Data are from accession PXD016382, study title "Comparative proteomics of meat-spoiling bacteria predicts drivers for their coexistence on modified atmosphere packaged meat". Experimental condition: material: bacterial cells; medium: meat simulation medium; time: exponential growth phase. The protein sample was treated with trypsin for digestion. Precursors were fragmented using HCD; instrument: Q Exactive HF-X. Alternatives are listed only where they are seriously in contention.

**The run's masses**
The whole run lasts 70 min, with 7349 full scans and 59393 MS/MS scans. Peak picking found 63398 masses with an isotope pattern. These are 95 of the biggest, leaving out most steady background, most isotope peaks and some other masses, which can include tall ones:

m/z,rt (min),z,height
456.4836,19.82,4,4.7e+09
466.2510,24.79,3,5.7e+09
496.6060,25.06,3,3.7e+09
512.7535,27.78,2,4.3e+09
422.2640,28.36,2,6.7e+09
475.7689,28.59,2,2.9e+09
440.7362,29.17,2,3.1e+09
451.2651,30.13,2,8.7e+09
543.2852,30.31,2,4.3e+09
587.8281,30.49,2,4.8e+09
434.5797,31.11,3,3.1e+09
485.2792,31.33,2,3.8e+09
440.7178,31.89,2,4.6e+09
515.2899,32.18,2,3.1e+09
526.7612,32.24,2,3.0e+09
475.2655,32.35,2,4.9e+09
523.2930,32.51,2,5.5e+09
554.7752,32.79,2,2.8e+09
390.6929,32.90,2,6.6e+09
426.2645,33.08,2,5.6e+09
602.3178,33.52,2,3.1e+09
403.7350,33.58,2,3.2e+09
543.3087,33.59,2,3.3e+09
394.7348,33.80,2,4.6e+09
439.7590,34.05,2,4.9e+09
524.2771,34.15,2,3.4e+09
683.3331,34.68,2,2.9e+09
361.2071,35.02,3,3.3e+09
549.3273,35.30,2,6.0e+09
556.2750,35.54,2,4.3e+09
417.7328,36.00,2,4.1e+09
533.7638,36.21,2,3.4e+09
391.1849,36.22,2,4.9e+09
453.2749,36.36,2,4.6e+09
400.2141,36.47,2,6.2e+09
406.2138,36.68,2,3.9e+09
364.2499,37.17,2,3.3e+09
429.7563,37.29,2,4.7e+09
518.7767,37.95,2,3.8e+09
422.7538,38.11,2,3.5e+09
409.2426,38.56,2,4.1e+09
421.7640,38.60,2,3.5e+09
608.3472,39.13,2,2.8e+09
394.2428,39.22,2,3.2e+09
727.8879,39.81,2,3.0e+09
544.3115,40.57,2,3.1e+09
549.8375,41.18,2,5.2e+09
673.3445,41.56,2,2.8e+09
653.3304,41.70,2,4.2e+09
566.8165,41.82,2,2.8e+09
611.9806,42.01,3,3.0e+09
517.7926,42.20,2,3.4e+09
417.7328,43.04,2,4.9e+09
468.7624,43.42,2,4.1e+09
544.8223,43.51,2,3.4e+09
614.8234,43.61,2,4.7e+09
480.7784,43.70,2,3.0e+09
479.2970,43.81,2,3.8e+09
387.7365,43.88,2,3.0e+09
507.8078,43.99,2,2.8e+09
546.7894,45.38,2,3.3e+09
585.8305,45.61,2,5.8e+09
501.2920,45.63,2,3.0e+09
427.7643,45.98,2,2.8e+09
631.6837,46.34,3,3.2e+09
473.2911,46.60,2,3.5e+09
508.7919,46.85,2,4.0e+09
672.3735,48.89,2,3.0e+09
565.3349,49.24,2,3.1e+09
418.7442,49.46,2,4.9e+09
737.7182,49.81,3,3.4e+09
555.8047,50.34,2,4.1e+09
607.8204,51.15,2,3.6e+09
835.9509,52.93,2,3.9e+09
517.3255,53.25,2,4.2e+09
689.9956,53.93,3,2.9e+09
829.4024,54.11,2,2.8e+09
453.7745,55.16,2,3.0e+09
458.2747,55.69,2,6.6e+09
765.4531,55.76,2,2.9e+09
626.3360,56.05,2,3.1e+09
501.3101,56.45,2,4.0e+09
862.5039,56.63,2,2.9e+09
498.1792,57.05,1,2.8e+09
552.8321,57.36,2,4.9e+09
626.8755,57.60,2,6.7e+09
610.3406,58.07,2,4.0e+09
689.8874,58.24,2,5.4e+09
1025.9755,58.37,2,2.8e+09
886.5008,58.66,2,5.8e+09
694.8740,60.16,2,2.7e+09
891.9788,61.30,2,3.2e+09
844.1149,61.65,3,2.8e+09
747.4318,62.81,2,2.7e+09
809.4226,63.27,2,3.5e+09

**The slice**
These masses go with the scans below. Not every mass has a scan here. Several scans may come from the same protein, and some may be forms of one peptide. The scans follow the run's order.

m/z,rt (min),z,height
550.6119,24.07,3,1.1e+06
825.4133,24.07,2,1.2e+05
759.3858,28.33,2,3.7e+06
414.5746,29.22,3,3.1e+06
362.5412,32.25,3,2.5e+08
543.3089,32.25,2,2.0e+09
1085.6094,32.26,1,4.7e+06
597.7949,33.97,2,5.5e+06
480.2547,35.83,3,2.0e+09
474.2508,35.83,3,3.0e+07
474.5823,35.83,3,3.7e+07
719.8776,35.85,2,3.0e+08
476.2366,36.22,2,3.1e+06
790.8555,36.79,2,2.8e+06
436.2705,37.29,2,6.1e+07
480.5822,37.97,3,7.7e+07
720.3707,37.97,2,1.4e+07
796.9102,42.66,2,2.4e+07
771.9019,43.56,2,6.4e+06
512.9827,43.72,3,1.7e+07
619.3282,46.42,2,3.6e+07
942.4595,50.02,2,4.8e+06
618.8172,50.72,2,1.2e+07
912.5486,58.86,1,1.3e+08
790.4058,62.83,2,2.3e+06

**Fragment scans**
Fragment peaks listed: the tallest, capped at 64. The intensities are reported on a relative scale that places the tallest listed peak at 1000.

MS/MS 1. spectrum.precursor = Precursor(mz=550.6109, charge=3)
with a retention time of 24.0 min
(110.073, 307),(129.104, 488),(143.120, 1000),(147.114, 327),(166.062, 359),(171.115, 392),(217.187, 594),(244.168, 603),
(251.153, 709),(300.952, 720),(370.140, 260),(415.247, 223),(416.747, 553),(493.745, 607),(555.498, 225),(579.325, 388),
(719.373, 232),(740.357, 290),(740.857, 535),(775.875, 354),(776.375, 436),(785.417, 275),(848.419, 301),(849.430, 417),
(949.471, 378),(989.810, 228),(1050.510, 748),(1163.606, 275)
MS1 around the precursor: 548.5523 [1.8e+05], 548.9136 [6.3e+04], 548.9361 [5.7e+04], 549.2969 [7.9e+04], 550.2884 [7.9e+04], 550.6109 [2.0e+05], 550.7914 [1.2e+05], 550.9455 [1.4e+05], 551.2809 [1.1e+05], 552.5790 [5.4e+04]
Peak identities: 147.11 -> y1 +K | 848.42 -> y7 | 949.47 -> y8 +T | 1050.51 -> y9 +T | 1163.61 -> y10 +I | 740.36 -> y13++ +DSN | 775.88 -> y14++ +A | 171.12 -> b2 +VA | 129.10 -> y1-H2O | 143.12 -> a2 | 776.38 -> y14++ M+1
Proposed peptide: VADSNITTTQNDKDK
Match confidence: 99%
From: KxYKxGKxW signal peptide domain-containing protein (KIJ12_07350, A0A9Q3SYZ5)

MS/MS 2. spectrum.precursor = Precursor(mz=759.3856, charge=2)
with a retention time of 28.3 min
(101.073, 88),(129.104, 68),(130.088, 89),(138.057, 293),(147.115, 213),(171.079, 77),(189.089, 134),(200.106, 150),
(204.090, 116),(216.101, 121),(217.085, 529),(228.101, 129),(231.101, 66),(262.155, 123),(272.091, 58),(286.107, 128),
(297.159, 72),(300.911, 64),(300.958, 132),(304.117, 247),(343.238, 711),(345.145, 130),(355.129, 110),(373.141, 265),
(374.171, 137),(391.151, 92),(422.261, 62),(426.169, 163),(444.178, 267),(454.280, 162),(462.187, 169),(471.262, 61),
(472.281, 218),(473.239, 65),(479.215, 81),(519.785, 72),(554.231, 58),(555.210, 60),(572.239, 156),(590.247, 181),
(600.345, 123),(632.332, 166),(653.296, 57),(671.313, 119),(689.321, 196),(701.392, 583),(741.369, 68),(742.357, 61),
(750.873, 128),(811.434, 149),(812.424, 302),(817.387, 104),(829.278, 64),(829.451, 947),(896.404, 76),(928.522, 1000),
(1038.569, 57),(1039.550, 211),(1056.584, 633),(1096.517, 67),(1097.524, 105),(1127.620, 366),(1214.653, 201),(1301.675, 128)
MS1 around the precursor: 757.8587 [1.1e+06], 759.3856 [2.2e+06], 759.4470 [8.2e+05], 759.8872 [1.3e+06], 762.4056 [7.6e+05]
Peak identities: 147.12 -> y1 +K | 343.24 -> y3 +PV | 472.28 -> y4 +E | 600.35 -> y5 +Q | 701.39 -> y6 +T | 829.45 -> y7 +Q | 928.52 -> y8 +V | 1056.58 -> y9 +Q | 1127.62 -> y10 +A | 1214.65 -> y11 +S | 1301.68 -> y12 +S | 217.09 -> b2 +TD | 304.12 -> b3 +S | 391.15 -> b4 +S | 462.19 -> b5 +A | 590.25 -> b6 +Q | 689.32 -> b7 +V | 817.39 -> b8 +Q | 129.10 -> y1-H2O | 130.09 -> y1-NH3 | 811.43 -> y7-H2O | 812.42 -> y7-NH3 | 1038.57 -> y9-H2O | 1039.55 -> y9-NH3 | 519.79 -> y9-H2O++ | 286.11 -> b3-H2O | 373.14 -> b4-H2O | 444.18 -> b5-H2O | 572.24 -> b6-H2O | 671.31 -> b7-H2O | 189.09 -> a2 | 750.87 -> p-NH3++ | 200.11 -> internal AQ | 374.17 -> internal SSAQ | 101.07 -> imm. Q
Proposed peptide: TDSSAQVQTQEPVK
Match confidence: 99%
From: KxYKxGKxW signal peptide domain-containing protein (KIJ12_07350, A0A9Q3SYZ5)

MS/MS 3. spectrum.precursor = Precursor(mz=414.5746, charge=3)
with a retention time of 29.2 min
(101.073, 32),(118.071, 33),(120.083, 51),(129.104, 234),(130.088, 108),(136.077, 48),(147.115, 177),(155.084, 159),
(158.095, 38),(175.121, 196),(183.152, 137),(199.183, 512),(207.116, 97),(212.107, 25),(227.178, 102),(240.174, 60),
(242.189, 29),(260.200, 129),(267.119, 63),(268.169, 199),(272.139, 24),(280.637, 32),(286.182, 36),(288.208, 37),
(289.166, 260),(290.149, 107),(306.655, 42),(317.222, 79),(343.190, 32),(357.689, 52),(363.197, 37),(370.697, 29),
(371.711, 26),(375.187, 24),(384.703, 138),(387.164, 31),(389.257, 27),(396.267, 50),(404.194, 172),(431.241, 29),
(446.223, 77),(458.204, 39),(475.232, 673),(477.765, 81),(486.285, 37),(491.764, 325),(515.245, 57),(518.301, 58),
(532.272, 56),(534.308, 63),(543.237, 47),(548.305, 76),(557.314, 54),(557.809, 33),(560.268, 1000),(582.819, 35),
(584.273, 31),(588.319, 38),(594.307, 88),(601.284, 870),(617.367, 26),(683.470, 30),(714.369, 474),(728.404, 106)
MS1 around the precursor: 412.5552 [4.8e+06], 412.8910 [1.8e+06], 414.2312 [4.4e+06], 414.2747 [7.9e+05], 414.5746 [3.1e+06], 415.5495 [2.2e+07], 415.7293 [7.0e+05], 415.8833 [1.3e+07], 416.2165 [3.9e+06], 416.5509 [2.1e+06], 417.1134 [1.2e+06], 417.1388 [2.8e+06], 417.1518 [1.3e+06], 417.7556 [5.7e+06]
Peak identities: 147.12 -> y1 +K | 260.20 -> y2 +L | 486.29 -> y8++ | 370.70 -> b6++ | 491.76 -> b8++ +LE | 548.31 -> b9++ +L | 129.10 -> y1-H2O | 130.09 -> y1-NH3 | 242.19 -> y2-H2O | 534.31 -> y9-H2O++
Proposed peptide: RNTPDRLELK
Match confidence: 90%
From: Large ribosomal subunit protein bL33 (rpmG, A0AB35FXF1)

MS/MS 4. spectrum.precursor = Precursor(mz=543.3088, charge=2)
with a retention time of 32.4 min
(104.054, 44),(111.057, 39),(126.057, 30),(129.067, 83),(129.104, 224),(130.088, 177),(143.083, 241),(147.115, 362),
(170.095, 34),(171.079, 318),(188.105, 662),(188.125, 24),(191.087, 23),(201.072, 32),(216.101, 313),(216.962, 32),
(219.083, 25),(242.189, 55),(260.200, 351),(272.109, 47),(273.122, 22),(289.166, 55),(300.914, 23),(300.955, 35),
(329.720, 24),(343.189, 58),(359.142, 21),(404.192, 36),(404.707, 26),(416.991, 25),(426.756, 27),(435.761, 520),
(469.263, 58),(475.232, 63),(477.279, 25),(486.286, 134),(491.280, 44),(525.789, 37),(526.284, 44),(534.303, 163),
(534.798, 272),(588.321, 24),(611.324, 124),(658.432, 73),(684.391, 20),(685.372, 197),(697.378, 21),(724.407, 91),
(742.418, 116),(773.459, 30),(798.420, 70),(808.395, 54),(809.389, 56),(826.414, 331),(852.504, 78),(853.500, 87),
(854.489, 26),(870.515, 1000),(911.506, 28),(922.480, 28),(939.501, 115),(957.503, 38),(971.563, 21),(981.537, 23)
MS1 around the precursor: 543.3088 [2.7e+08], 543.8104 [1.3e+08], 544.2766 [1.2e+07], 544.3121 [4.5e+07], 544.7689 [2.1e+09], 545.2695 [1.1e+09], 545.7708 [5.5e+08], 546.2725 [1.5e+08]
Relative to scan 3, the neutral mass is about 156.10 Da lighter. The peaks in common include scan 3's y1, y2 and y8++.
Peak identities: 147.12 -> y1 +K | 260.20 -> y2 +L | 658.43 -> y5 +RLE | 329.72 -> y5++ | 773.46 -> y6 +D | 870.52 -> y7 +P | 435.76 -> y7++ | 971.56 -> y8 +T | 486.29 -> y8++ | 216.10 -> b2 +NT | 697.38 -> b6 | 826.41 -> b7 +E | 939.50 -> b8 +L | 129.10 -> y1-H2O | 130.09 -> y1-NH3 | 242.19 -> y2-H2O | 852.50 -> y7-H2O | 426.76 -> y7-H2O++ | 477.28 -> y8-H2O++ | 809.39 -> b7-NH3 | 404.71 -> b7-H2O++ | 922.48 -> b8-NH3 | 188.11 -> a2 | 798.42 -> a7 | 911.51 -> a8 | 534.30 -> p-H2O++ | 534.80 -> p-NH3++ | 611.32 -> internal PDRLE | 724.41 -> internal PDRLEL
Proposed peptide: NTPDRLELK
Match confidence: 99%
From: Large ribosomal subunit protein bL33 (rpmG, A0AB35FXF1)

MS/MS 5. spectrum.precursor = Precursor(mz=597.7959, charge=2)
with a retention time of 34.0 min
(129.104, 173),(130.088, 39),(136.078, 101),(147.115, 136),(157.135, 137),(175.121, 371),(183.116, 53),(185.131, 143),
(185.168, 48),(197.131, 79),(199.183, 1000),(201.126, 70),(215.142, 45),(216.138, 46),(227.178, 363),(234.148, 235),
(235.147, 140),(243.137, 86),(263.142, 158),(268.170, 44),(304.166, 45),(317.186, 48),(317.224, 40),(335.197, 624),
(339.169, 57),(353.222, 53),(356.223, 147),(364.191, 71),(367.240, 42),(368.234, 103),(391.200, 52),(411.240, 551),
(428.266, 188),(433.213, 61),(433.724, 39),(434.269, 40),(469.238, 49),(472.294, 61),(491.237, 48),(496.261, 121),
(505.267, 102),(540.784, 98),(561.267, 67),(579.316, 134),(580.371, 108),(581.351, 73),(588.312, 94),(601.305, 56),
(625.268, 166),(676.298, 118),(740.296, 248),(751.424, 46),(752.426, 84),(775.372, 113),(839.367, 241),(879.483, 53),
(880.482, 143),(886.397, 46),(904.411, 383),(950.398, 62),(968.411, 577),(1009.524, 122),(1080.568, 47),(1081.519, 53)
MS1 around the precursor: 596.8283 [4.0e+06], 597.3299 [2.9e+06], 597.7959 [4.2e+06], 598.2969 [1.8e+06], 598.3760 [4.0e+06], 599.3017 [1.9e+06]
Peak identities: 175.12 -> y1 +R | 304.17 -> y2 +E | 391.20 -> y3 +S | 625.27 -> y5 +SM[+15.9949] | 740.30 -> y6 +D | 839.37 -> y7 +V | 968.41 -> y8 +E | 227.18 -> b2 +LI | 356.22 -> b3 +E | 561.27 -> y5-CH4SO | 676.30 -> y6-CH4SO | 775.37 -> y7-CH4SO | 904.41 -> y8-CH4SO | 950.40 -> y8-H2O | 199.18 -> a2
Proposed peptide: LIEVDSM[+15.9949]SER
Match confidence: 99%
From: Cytokinin riboside 5'-monophosphate phosphoribohydrolase (KIJ12_01270, A0A9Q3SWB9)

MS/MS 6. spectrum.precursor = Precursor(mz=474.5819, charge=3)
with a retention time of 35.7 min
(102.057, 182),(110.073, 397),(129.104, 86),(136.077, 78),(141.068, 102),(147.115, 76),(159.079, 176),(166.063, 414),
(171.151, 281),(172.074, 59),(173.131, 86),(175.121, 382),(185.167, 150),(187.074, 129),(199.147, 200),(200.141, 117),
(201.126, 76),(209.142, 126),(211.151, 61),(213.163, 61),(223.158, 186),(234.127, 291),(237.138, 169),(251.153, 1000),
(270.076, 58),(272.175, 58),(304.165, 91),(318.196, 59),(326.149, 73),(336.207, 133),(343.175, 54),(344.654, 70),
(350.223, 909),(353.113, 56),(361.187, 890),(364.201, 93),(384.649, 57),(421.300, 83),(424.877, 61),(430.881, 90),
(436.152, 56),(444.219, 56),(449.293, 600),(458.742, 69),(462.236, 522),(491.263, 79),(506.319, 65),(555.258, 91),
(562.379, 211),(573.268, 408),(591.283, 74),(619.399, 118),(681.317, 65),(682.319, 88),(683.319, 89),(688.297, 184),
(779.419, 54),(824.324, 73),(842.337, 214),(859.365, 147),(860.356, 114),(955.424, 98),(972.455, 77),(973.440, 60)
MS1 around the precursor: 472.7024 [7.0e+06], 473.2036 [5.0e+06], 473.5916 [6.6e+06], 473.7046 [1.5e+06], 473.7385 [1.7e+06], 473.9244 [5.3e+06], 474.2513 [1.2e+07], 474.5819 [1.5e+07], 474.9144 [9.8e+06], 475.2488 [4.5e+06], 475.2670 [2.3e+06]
Peak identities: 175.12 -> y1 +R | 304.17 -> y2 +E | 361.19 -> y3 +G | 462.24 -> y4 +T | 591.28 -> y5 +E | 860.36 -> y8 +GN[-17.0265]D | 973.44 -> y9 +L | 251.15 -> b2 +IH | 350.22 -> b3 +V | 449.29 -> b4 +V | 562.38 -> b5 +L | 619.40 -> b6 +G | 343.18 -> y3-H2O | 573.27 -> y5-H2O | 688.30 -> y6-H2O | 344.65 -> y6-H2O++ | 842.34 -> y8-H2O | 955.42 -> y9-H2O | 223.16 -> a2 | 421.30 -> a4 | 141.07 -> internal TG-H2O | 159.08 -> internal TG | 171.15 -> internal VV-CO | 185.17 -> internal VL-CO | 187.07 -> internal GE | 199.15 -> internal VV | 209.14 -> internal HV-CO | 213.16 -> internal VL | 237.14 -> internal HV | 270.08 -> internal GN[-17.0265]D | 336.21 -> internal HVV | 102.06 -> imm. E | 110.07 -> imm. H
Proposed peptide: IHVVLGN[-17.0265]DETGER
Match confidence: 40%
From: Large ribosomal subunit protein bL33 (rpmG, A0AB35FXF1), if the peptide is right

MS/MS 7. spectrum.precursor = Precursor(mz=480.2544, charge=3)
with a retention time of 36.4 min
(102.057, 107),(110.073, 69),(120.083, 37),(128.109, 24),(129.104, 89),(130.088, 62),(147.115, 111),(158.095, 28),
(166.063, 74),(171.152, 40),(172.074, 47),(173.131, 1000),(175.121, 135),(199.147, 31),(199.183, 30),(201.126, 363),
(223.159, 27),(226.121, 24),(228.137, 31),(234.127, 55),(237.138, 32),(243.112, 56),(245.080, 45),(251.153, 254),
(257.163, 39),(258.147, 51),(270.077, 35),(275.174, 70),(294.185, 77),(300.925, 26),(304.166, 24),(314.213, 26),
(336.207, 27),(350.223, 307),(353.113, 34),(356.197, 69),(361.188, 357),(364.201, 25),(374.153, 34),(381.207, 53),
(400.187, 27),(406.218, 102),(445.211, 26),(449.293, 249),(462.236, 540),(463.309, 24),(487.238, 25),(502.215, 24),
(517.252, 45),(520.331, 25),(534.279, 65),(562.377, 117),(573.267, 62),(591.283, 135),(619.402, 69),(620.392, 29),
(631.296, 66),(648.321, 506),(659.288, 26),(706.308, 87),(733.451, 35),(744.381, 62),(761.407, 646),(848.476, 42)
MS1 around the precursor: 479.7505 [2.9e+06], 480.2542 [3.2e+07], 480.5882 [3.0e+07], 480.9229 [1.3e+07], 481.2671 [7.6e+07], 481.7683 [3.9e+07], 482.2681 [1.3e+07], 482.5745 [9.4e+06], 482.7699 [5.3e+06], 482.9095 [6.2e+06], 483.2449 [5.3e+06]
Peak identities: 175.12 -> y1 +R | 304.17 -> y2 +E | 361.19 -> y3 +G | 462.24 -> y4 +T | 591.28 -> y5 +E | 706.31 -> y6 +D | 251.15 -> b2 +IH | 350.22 -> b3 +V | 449.29 -> b4 +V | 562.38 -> b5 +L | 619.40 -> b6 +G | 733.45 -> b7 +N | 848.48 -> b8 +D | 158.10 -> y1-NH3 | 445.21 -> y4-NH3 | 573.27 -> y5-H2O | 223.16 -> a2 | 336.21 -> internal HVV | 400.19 -> internal LGND | 102.06 -> imm. E | 110.07 -> imm. H
Proposed peptide: IHVVLGNDETGER
Match confidence: 99%
From: Large ribosomal subunit protein bL33 (rpmG, A0AB35FXF1)

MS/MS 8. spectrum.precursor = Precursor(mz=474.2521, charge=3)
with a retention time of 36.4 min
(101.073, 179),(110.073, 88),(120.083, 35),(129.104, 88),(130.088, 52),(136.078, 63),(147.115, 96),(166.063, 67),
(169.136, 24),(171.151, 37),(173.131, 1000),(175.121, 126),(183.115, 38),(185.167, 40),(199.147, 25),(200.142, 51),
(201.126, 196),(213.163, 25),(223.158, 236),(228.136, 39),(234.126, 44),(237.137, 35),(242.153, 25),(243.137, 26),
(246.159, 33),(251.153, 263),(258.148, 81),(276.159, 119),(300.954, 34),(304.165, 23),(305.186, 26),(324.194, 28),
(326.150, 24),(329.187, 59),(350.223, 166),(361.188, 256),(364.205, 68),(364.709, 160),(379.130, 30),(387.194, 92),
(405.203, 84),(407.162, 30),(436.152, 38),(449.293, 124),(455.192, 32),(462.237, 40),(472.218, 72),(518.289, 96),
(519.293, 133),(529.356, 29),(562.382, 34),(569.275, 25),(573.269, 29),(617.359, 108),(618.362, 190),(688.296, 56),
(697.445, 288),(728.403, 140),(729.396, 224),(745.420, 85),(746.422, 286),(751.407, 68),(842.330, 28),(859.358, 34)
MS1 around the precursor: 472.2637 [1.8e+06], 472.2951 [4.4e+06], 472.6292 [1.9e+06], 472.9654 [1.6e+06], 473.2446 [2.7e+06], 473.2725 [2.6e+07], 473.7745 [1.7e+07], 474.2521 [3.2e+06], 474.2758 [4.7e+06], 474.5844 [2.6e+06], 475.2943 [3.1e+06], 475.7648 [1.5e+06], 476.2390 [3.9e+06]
Peak identities: 175.12 -> y1 +R | 304.17 -> y2 +E | 361.19 -> y3 +G | 462.24 -> y4 +T | 688.30 -> y6 +D[-18.0106]E | 859.36 -> y8 +GN | 251.15 -> b2 +IH | 350.22 -> b3 +V | 449.29 -> b4 +V | 562.38 -> b5 +L | 573.27 -> y5-H2O | 842.33 -> y8-NH3 | 223.16 -> a2 | 110.07 -> imm. H
Proposed peptide: IHVVLGND[-18.0106]ETGER
Match confidence: 45%
Runners-up: IHVVLGNDE[-18.0106]TGER, 40%
The site of the modification is ambiguous.
From: Large ribosomal subunit protein bL33 (rpmG, A0AB35FXF1)

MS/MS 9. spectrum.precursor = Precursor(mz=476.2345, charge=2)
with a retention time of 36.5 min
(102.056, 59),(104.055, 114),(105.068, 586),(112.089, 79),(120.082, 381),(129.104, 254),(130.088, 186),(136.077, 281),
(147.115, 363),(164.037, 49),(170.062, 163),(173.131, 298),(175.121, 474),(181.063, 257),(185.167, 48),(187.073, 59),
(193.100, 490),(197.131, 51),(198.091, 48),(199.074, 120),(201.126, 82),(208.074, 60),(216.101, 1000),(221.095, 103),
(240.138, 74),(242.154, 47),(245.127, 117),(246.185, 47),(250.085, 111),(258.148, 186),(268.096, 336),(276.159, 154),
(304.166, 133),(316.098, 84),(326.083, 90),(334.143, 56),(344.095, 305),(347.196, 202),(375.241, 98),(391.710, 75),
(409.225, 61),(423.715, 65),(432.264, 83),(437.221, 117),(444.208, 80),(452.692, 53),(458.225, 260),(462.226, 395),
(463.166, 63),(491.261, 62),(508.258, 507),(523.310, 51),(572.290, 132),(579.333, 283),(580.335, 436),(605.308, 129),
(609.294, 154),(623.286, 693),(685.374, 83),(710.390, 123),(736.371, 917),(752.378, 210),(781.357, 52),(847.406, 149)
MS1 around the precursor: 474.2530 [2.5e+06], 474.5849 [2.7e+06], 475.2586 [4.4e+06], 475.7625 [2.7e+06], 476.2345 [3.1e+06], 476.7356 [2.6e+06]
Peak identities: 175.12 -> y1 +R | 437.22 -> y3 +FD | 508.26 -> y4 +A | 623.29 -> y5 +D | 736.37 -> y6 +I | 216.10 -> b2 +SQ | 847.41 -> y7-NH3 | 423.72 -> y7-H2O++ | 198.09 -> b2-H2O | 199.07 -> b2-NH3 | 334.14 -> internal DAF | 112.09 -> imm. R-NH3 | 120.08 -> imm. F
Proposed peptide: SQIDAFDR
Match confidence: 99%
From: Shikimate kinase (aroK, A0A9Q3SZQ5)

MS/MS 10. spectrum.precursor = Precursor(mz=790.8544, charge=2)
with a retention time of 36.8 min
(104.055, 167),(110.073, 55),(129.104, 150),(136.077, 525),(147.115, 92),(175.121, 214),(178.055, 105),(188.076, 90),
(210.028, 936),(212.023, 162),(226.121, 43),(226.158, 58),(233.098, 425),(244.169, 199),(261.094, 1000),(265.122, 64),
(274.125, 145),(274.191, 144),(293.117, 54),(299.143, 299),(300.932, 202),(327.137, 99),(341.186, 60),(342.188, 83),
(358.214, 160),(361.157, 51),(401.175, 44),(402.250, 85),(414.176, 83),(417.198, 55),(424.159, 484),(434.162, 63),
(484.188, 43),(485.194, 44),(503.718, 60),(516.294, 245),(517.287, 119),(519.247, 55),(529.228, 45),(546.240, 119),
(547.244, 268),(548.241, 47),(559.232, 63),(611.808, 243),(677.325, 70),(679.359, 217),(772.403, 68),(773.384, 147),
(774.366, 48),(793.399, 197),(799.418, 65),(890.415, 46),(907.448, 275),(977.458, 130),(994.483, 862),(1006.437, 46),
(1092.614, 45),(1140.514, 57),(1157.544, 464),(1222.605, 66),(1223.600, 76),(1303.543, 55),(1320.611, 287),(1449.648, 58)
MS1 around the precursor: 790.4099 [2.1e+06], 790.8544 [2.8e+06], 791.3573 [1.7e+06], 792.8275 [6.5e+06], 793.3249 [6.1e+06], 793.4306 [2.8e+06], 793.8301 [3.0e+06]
Peak identities: 175.12 -> y1 +R | 274.19 -> y2 +V | 402.25 -> y3 +Q | 516.29 -> y4 +N | 679.36 -> y5 +Y | 793.40 -> y6 +N | 907.45 -> y7 +N | 994.48 -> y8 +S | 1157.54 -> y9 +Y | 1320.61 -> y10 +Y | 1449.65 -> y11 +E | 261.09 -> b2 +ME | 424.16 -> b3 +Y | 890.42 -> y7-NH3 | 977.46 -> y8-NH3 | 1140.51 -> y9-NH3 | 233.10 -> a2 | 265.12 -> internal EY-CO | 293.12 -> internal EY | 299.14 -> internal YY-CO | 327.14 -> internal YY | 104.06 -> imm. M | 136.08 -> imm. Y
Proposed peptide: MEYYSNNYNQVR
Match confidence: 99%
From: KxYKxGKxW signal peptide domain-containing protein (KIJ12_07350, A0A9Q3SYZ5)

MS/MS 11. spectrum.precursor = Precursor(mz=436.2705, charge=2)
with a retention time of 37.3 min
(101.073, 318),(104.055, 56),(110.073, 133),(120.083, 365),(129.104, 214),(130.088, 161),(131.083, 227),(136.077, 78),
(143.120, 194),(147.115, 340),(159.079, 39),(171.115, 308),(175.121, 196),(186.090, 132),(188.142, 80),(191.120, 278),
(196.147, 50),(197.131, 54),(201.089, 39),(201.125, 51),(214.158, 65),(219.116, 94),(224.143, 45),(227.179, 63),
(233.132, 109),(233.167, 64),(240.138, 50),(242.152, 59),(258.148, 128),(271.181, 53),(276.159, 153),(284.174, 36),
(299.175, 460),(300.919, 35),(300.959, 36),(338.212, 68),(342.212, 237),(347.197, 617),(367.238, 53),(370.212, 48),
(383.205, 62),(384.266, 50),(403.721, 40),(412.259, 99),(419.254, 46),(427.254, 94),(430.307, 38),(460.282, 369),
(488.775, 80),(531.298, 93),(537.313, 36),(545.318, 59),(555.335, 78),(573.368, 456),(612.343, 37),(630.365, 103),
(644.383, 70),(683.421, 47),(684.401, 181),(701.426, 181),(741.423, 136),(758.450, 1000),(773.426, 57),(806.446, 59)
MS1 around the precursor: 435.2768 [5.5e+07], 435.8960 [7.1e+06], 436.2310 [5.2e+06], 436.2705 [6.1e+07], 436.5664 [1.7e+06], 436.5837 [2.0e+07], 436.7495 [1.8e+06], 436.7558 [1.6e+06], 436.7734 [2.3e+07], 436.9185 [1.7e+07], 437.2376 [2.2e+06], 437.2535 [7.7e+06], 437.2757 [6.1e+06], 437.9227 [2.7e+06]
Peak identities: 147.12 -> y1 +K | 276.16 -> y2 +E | 347.20 -> y3 +A | 460.28 -> y4 +I | 573.37 -> y5 +L | 701.43 -> y6 +Q | 758.45 -> y7 +G | 171.12 -> b2 +LG | 299.18 -> b3 +Q | 412.26 -> b4 +L | 129.10 -> y1-H2O | 130.09 -> y1-NH3 | 258.15 -> y2-H2O | 683.42 -> y6-H2O | 684.40 -> y6-NH3 | 342.21 -> y6-H2O++ | 741.42 -> y7-NH3 | 143.12 -> a2 | 271.18 -> a3 | 384.27 -> a4 | 186.09 -> internal GQ | 201.09 -> internal AE | 214.16 -> internal QL-CO | 227.18 -> internal LI | 242.15 -> internal QL | 101.07 -> imm. Q
Proposed peptide: LGQLIAEK
Match confidence: 90%
Runners-up: LGQIIAEK, 10%
The sequence fits with Ile and with Leu.
From: Cytokinin riboside 5'-monophosphate phosphoribohydrolase (KIJ12_01270, A0A9Q3SWB9)

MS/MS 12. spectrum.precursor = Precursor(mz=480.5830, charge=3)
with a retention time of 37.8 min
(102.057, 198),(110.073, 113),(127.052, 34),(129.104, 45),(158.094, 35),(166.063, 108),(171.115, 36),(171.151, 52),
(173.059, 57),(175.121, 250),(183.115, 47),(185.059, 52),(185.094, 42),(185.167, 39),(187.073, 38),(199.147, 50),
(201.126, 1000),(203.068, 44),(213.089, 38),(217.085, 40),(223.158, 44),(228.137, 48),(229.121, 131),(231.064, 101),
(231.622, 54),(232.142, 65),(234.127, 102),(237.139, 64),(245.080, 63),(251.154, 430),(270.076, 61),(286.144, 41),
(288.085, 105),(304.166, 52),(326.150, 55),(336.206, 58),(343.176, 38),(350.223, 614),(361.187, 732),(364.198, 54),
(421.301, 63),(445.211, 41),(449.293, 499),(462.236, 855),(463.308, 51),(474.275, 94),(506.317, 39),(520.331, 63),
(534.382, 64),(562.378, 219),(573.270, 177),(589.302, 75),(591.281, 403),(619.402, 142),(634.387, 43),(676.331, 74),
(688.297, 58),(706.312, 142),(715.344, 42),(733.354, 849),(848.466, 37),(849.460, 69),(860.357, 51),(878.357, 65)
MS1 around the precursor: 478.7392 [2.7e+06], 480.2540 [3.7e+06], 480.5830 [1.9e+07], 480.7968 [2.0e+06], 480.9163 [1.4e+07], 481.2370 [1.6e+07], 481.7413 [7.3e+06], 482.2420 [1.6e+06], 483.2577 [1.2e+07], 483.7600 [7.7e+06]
Against scan 7, this peptide measures about 0.99 Da heavier. Shared peaks include scan 7's b5, b6, y1, y2, y3, y4, y5 and y6. Moved by the same mass: that scan's b8 to 849.46.
Peak identities: 175.12 -> y1 +R | 304.17 -> y2 +E | 361.19 -> y3 +G | 462.24 -> y4 +T | 231.62 -> y4++ | 591.28 -> y5 +E | 706.31 -> y6 +D | 878.36 -> y8 +GN[+0.9840] | 251.15 -> b2 +IH | 350.22 -> b3 +V | 449.29 -> b4 +V | 562.38 -> b5 +L | 619.40 -> b6 +G | 849.46 -> b8 +N[+0.9840]D | 158.09 -> y1-NH3 | 343.18 -> y3-H2O | 445.21 -> y4-NH3 | 573.27 -> y5-H2O | 688.30 -> y6-H2O | 860.36 -> y8-H2O | 223.16 -> a2 | 534.38 -> a5 | 171.12 -> internal LG | 171.15 -> internal VV-CO | 173.06 -> internal GN[+0.9840] | 187.07 -> internal GE | 199.15 -> internal VV | 203.07 -> internal N[+0.9840]D-CO | 217.09 -> internal DE-CO | 231.06 -> internal N[+0.9840]D | 237.14 -> internal HV | 245.08 -> internal DE | 286.14 -> internal LGN[+0.9840] | 288.09 -> internal GN[+0.9840]D | 336.21 -> internal HVV | 102.06 -> imm. E | 110.07 -> imm. H
Proposed peptide: IHVVLGN[+0.9840]DETGER
Match confidence: 98%
From: Large ribosomal subunit protein bL33 (rpmG, A0AB35FXF1)

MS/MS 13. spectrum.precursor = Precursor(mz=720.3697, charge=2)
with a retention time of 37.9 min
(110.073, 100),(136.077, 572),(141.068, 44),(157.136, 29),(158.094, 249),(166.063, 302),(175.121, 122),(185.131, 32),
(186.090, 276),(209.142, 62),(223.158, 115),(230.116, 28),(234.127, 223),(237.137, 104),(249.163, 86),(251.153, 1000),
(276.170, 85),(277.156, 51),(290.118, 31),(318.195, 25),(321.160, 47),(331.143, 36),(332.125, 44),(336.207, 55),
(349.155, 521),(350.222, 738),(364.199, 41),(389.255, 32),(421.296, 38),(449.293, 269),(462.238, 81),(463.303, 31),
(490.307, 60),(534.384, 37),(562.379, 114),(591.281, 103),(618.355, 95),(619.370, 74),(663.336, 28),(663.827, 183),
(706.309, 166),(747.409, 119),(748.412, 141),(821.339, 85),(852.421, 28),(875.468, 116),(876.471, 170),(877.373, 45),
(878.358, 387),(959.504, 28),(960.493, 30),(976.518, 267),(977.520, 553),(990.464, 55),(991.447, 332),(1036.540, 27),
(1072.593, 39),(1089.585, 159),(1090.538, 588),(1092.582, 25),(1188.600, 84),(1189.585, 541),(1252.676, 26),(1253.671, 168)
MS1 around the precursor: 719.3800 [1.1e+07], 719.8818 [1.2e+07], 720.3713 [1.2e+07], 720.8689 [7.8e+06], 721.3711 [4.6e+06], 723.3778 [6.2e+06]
Same neutral mass as scan 12, at another charge and at about the same time. Shared peaks include scan 12's b3, b4, b5, y1, y4, y5, y6 and y8.
Peak identities: 175.12 -> y1 +R | 462.24 -> y4 +TGE | 591.28 -> y5 +E | 706.31 -> y6 +D | 821.34 -> y7 +N[+0.9840] | 878.36 -> y8 +G | 991.45 -> y9 +L | 1189.59 -> y11 +VV | 663.83 -> y12++ +H | 251.15 -> b2 +IH | 350.22 -> b3 +V | 449.29 -> b4 +V | 562.38 -> b5 +L | 158.09 -> y1-NH3 | 960.49 -> b9-H2O | 223.16 -> a2 | 421.30 -> a4 | 534.38 -> a5 | 209.14 -> internal HV-CO | 237.14 -> internal HV | 336.21 -> internal HVV | 110.07 -> imm. H
Proposed peptide: IHVVLGN[+0.9840]DETGER
Match confidence: 99%
From: Large ribosomal subunit protein bL33 (rpmG, A0AB35FXF1)

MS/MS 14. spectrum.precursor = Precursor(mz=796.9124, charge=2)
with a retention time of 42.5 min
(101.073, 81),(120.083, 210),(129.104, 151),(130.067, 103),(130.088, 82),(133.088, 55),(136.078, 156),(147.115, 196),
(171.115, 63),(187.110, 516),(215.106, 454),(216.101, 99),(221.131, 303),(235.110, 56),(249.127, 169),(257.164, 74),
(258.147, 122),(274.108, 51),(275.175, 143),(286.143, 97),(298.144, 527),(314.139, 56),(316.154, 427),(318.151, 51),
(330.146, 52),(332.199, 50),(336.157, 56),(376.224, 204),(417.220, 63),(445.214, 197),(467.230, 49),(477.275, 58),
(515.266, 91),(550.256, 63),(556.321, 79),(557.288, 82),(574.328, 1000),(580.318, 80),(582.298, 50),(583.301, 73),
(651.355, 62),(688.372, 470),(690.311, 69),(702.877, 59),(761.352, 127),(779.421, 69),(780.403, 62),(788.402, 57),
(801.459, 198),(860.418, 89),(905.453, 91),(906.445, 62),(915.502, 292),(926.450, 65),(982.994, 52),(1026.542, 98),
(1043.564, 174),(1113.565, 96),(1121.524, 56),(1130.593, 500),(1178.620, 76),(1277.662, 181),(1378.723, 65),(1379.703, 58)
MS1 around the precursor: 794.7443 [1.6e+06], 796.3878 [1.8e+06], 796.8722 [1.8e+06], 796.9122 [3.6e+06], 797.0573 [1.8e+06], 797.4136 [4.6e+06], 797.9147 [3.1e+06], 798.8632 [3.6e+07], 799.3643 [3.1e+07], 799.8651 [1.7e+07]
Peak identities: 147.12 -> y1 +K | 275.18 -> y2 +Q | 376.22 -> y3 +T | 477.28 -> y4 +T | 574.33 -> y5 +P | 688.37 -> y6 +N | 801.46 -> y7 +L | 915.50 -> y8 +N | 1043.56 -> y9 +Q | 1130.59 -> y10 +S | 1277.66 -> y11 +F | 1378.72 -> y12 +T | 215.11 -> b2 +DV | 316.15 -> b3 +T | 550.26 -> b5 +FS | 905.45 -> b8 +QNL | 129.10 -> y1-H2O | 130.09 -> y1-NH3 | 257.16 -> y2-H2O | 258.15 -> y2-NH3 | 556.32 -> y5-H2O | 1026.54 -> y9-NH3 | 1113.57 -> y10-NH3 | 557.29 -> y10-NH3++ | 298.14 -> b3-H2O | 445.21 -> b4-H2O | 187.11 -> a2 | 788.40 -> p-NH3++ | 216.10 -> internal SQ | 221.13 -> internal TF-CO | 235.11 -> internal FS | 249.13 -> internal TF | 318.15 -> internal TFS-H2O | 330.15 -> internal SQN | 336.16 -> internal TFS | 101.07 -> imm. Q | 120.08 -> imm. F
Proposed peptide: DVTFSQNLNPTTQK
Match confidence: 99%
From: DUF975 family protein (C122C_0051, A0ABP2BBP9)

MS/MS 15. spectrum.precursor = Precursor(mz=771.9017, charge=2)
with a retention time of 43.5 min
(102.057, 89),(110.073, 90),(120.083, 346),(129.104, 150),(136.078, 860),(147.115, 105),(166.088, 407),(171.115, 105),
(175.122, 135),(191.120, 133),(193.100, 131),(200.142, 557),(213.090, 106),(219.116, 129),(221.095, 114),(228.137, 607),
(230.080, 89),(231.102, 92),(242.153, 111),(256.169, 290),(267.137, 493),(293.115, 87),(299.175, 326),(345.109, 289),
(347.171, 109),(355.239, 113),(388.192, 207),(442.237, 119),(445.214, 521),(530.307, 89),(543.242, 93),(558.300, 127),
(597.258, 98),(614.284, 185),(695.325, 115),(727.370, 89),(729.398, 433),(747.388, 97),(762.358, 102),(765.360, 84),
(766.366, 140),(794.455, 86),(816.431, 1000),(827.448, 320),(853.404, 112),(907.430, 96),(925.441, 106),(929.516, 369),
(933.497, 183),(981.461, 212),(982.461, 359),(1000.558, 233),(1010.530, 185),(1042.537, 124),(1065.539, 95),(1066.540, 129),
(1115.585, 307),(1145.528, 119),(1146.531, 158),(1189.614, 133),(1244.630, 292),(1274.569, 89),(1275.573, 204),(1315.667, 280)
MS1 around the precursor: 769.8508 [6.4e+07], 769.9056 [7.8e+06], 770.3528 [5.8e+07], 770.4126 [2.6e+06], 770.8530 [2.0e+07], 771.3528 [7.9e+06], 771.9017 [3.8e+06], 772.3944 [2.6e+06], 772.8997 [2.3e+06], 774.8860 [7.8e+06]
Peak identities: 175.12 -> y1 +R | 729.40 -> y6 | 816.43 -> y7 +S | 929.52 -> y8 +I | 1000.56 -> y9 +A | 1115.59 -> y10 +D | 558.30 -> y10++ | 1244.63 -> y11 +E | 1315.67 -> y12 +A | 228.14 -> b2 +NL | 299.18 -> b3 +A | 543.24 -> b5 +ED | 614.28 -> b6 +A | 727.37 -> b7 +I | 597.26 -> b6-NH3 | 200.14 -> a2 | 102.06 -> imm. E
Proposed peptide: NLAEDAISPEQVTR
Match confidence: 99%
From: Cytokinin riboside 5'-monophosphate phosphoribohydrolase (KIJ12_01270, A0A9Q3SWB9)

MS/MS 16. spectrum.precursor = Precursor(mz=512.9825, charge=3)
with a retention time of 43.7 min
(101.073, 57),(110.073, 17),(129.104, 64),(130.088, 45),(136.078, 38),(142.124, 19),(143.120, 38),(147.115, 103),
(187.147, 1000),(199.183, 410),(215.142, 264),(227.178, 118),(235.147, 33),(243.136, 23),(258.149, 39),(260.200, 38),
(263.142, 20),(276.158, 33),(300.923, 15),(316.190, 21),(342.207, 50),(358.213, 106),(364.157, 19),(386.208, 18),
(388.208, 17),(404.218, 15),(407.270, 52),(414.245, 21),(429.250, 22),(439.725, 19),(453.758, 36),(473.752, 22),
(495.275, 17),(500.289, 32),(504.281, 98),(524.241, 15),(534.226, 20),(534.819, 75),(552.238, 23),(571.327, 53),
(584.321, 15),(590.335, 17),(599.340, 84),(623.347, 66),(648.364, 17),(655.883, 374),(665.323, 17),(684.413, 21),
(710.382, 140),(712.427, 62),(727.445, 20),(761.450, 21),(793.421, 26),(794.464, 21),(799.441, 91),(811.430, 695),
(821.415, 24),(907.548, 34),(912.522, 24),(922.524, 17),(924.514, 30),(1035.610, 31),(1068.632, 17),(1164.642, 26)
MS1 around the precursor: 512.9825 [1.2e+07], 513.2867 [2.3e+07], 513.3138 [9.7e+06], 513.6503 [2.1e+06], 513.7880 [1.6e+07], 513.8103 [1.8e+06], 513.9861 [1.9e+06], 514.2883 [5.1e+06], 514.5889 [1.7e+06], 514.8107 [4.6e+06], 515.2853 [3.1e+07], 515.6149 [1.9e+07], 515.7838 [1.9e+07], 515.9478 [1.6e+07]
Peak identities: 147.12 -> y1 +K | 276.16 -> y2 +E | 404.22 -> y3 +Q | 727.45 -> y6 +PLL | 1068.63 -> y9 +GQR | 534.82 -> y9++ | 599.34 -> y10++ +E | 655.88 -> y11++ +L | 712.43 -> y12++ +I | 227.18 -> b2 +LI | 907.55 -> b8 | 129.10 -> y1-H2O | 130.09 -> y1-NH3 | 258.15 -> y2-H2O | 386.21 -> y3-H2O | 590.34 -> y10-H2O++ | 199.18 -> a2 | 101.07 -> imm. Q
Proposed peptide: LILEGQRPLLQEK
Match confidence: 99%
From: Shikimate kinase (aroK, A0A9Q3SZQ5)
Further peaks fit a co-eluting peptide: TLTSSEFLK/2 at m/z 513.29, with 215.14 -> b2 | 260.20 -> y2 | 316.19 -> b3 | 407.27 -> y3 | 623.35 -> y5 | 710.38 -> y6 | 811.43 -> y7 | 924.51 -> y8

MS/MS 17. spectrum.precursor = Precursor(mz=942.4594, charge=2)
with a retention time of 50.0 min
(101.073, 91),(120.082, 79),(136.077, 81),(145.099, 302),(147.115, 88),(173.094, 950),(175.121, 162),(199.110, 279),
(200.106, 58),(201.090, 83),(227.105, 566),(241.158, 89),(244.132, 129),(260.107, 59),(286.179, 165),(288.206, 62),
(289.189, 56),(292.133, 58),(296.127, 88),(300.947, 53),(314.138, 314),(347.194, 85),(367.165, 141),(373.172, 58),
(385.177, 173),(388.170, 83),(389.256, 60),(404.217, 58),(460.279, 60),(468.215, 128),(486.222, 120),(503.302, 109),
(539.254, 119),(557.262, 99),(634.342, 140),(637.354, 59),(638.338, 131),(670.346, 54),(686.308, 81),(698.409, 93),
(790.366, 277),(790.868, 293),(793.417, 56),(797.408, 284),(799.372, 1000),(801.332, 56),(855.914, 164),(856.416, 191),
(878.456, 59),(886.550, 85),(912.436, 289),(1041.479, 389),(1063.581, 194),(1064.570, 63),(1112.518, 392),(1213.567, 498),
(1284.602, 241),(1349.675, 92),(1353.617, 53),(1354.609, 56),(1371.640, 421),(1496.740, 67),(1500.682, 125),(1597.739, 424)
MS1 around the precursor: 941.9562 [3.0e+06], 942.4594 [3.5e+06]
Peak identities: 147.12 -> y1 +K | 347.19 -> y3 +AE | 460.28 -> y4 +I | 1063.58 -> y9 | 1349.68 -> y12 +GND | 1496.74 -> y13 +F | 260.11 -> b3 +MGA | 388.17 -> b4 +Q | 101.07 -> imm. Q | 120.08 -> imm. F | 136.08 -> imm. Y
Proposed peptide: MGAQFGNDPEYTIIAEK
Match confidence: 80%
From: Cytokinin riboside 5'-monophosphate phosphoribohydrolase (KIJ12_01270, A0A9Q3SWB9), if the peptide is right

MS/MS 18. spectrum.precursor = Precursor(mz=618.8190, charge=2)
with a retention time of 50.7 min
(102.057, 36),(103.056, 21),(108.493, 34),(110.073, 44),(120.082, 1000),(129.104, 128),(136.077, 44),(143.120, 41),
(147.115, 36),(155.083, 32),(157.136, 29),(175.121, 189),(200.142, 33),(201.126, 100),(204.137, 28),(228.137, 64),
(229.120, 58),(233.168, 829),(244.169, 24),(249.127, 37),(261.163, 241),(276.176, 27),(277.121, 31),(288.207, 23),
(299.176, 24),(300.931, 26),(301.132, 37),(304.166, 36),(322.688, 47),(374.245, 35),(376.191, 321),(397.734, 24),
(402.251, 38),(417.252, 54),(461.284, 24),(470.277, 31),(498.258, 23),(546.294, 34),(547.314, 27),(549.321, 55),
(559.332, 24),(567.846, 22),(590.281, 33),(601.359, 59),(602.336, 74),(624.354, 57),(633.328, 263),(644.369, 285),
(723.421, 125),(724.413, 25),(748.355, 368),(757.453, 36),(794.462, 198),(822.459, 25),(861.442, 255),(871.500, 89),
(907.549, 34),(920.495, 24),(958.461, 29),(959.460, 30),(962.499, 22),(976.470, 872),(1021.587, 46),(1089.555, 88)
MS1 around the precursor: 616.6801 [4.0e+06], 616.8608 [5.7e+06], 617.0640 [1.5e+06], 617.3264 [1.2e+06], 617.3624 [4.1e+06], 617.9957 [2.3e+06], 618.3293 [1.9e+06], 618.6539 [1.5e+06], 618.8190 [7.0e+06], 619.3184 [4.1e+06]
Peak identities: 175.12 -> y1 +R | 304.17 -> y2 +E | 417.25 -> y3 +I | 546.29 -> y4 +E | 633.33 -> y5 +S | 748.36 -> y6 +D | 861.44 -> y7 +I | 976.47 -> y8 +D | 1089.56 -> y9 +L | 261.16 -> b2 +FL | 376.19 -> b3 +D | 958.46 -> y8-H2O | 233.17 -> a2 | 201.13 -> internal LD-CO | 229.12 -> internal LD | 102.06 -> imm. E | 120.08 -> imm. F | 959.46 -> y8-H2O M+1
Proposed peptide: FLDIDSEIER
Match confidence: 99%
From: Shikimate kinase (aroK, A0A9Q3SZQ5)

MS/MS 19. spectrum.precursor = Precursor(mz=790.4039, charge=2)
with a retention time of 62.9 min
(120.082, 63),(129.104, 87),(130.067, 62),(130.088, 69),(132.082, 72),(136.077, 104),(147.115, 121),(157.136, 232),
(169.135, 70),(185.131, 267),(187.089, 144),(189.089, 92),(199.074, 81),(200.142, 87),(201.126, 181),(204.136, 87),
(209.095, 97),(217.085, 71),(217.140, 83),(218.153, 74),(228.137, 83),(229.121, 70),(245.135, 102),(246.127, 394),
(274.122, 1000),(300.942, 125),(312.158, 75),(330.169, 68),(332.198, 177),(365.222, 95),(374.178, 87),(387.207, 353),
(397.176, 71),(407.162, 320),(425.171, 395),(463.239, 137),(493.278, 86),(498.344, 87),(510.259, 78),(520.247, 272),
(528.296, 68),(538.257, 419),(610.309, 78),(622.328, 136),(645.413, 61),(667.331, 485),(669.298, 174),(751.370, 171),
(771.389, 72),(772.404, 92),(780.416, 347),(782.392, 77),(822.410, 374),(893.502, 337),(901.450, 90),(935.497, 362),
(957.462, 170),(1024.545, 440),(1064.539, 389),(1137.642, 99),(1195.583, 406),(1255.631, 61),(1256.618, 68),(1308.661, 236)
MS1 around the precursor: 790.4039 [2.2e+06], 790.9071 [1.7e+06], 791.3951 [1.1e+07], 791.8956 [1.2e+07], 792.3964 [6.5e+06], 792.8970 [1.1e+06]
Peak identities: 147.12 -> y1 +K | 204.14 -> y2 +G | 332.20 -> y4 +GA | 463.24 -> y5 +M | 610.31 -> y6 +F | 667.33 -> y7 +G | 780.42 -> y8 +I | 893.50 -> y9 +L | 1024.55 -> y10 +M | 129.10 -> y1-H2O | 130.09 -> y1-NH3 | 209.10 -> b2-H2O | 425.17 -> b4-H2O | 538.26 -> b5-H2O | 669.30 -> b6-H2O | 782.39 -> b7-H2O | 312.16 -> internal DTL-H2O | 330.17 -> internal DTL | 120.08 -> imm. F
Proposed peptide: EPDTLMLIGFMGAGK
Match confidence: 99%
From: Shikimate kinase (aroK, A0A9Q3SZQ5)
Further peaks fit a co-eluting peptide: SWLMELAEEQFAK/2 at m/z 791.39, with 218.15 -> y2 | 274.12 -> b2 | 365.22 -> y3 | 387.21 -> b3 | 622.33 -> y5 | 751.37 -> y6 | 822.41 -> y7 | 935.50 -> y8 | 1064.54 -> y9 | 1195.58 -> y10 | 1308.66 -> y11

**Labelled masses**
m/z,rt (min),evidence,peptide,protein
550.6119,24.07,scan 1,VADSNITTTQNDKDK,KxYKxGKxW signal peptide domain-containing protein (A0A9Q3SYZ5)
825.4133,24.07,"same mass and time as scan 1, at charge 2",VADSNITTTQNDKDK,KxYKxGKxW signal peptide domain-containing protein (A0A9Q3SYZ5)
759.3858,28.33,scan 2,TDSSAQVQTQEPVK,KxYKxGKxW signal peptide domain-containing protein (A0A9Q3SYZ5)
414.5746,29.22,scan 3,RNTPDRLELK,rpmG
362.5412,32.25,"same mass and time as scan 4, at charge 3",NTPDRLELK,rpmG
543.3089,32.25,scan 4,NTPDRLELK,rpmG
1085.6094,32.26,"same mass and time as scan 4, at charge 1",NTPDRLELK,rpmG
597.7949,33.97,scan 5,LIEVDSM[+15.9949]SER,Cytokinin riboside 5'-monophosphate phosphoribohydrolase (A0A9Q3SWB9)
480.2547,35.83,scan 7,IHVVLGNDETGER,rpmG
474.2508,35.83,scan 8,IHVVLGND[-18.0106]ETGER (site uncertain),rpmG
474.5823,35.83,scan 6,IHVVLGN[-17.0265]DETGER (only a guess),"rpmG, if the peptide is right"
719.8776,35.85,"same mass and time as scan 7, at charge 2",IHVVLGNDETGER,rpmG
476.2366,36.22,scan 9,SQIDAFDR,aroK
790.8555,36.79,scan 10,MEYYSNNYNQVR,KxYKxGKxW signal peptide domain-containing protein (A0A9Q3SYZ5)
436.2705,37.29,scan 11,LGQLIAEK,Cytokinin riboside 5'-monophosphate phosphoribohydrolase (A0A9Q3SWB9)
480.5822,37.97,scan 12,IHVVLGN[+0.9840]DETGER,rpmG
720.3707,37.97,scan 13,IHVVLGN[+0.9840]DETGER,rpmG
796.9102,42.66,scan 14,DVTFSQNLNPTTQK,DUF975 family protein (A0ABP2BBP9)
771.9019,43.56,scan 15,NLAEDAISPEQVTR,Cytokinin riboside 5'-monophosphate phosphoribohydrolase (A0A9Q3SWB9)
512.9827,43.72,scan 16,LILEGQRPLLQEK,aroK
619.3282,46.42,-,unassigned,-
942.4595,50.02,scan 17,MGAQFGNDPEYTIIAEK (uncertain),"Cytokinin riboside 5'-monophosphate phosphoribohydrolase (A0A9Q3SWB9), if the peptide is right"
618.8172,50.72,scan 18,FLDIDSEIER,aroK
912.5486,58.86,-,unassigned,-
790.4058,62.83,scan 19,EPDTLMLIGFMGAGK,aroK

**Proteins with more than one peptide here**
- Scans 1, 2 and 10: 3 peptides of KxYKxGKxW signal peptide domain-containing protein (KIJ12_07350, A0A9Q3SYZ5). These scans cover residues 88-102, 161-174 and 308-319 of its 679 residues.
- Scans 3, 4, 7, 8, 12 and 13: 3 peptides of Large ribosomal subunit protein bL33 (rpmG, A0AB35FXF1). These scans cover residues 3-15 and 24-33 of its 49 residues. Scan 6 may belong here too.
- Scans 5, 11 and 15: 3 peptides of Cytokinin riboside 5'-monophosphate phosphoribohydrolase (KIJ12_01270, A0A9Q3SWB9). These scans cover residues 27-34 and 69-92 of its 191 residues. Scan 17 may belong here too.
- Scans 9, 16, 18 and 19: 4 peptides of Shikimate kinase (aroK, A0A9Q3SZQ5). These scans cover residues 4-18, 33-42, 115-127 and 183-190 of its 266 residues.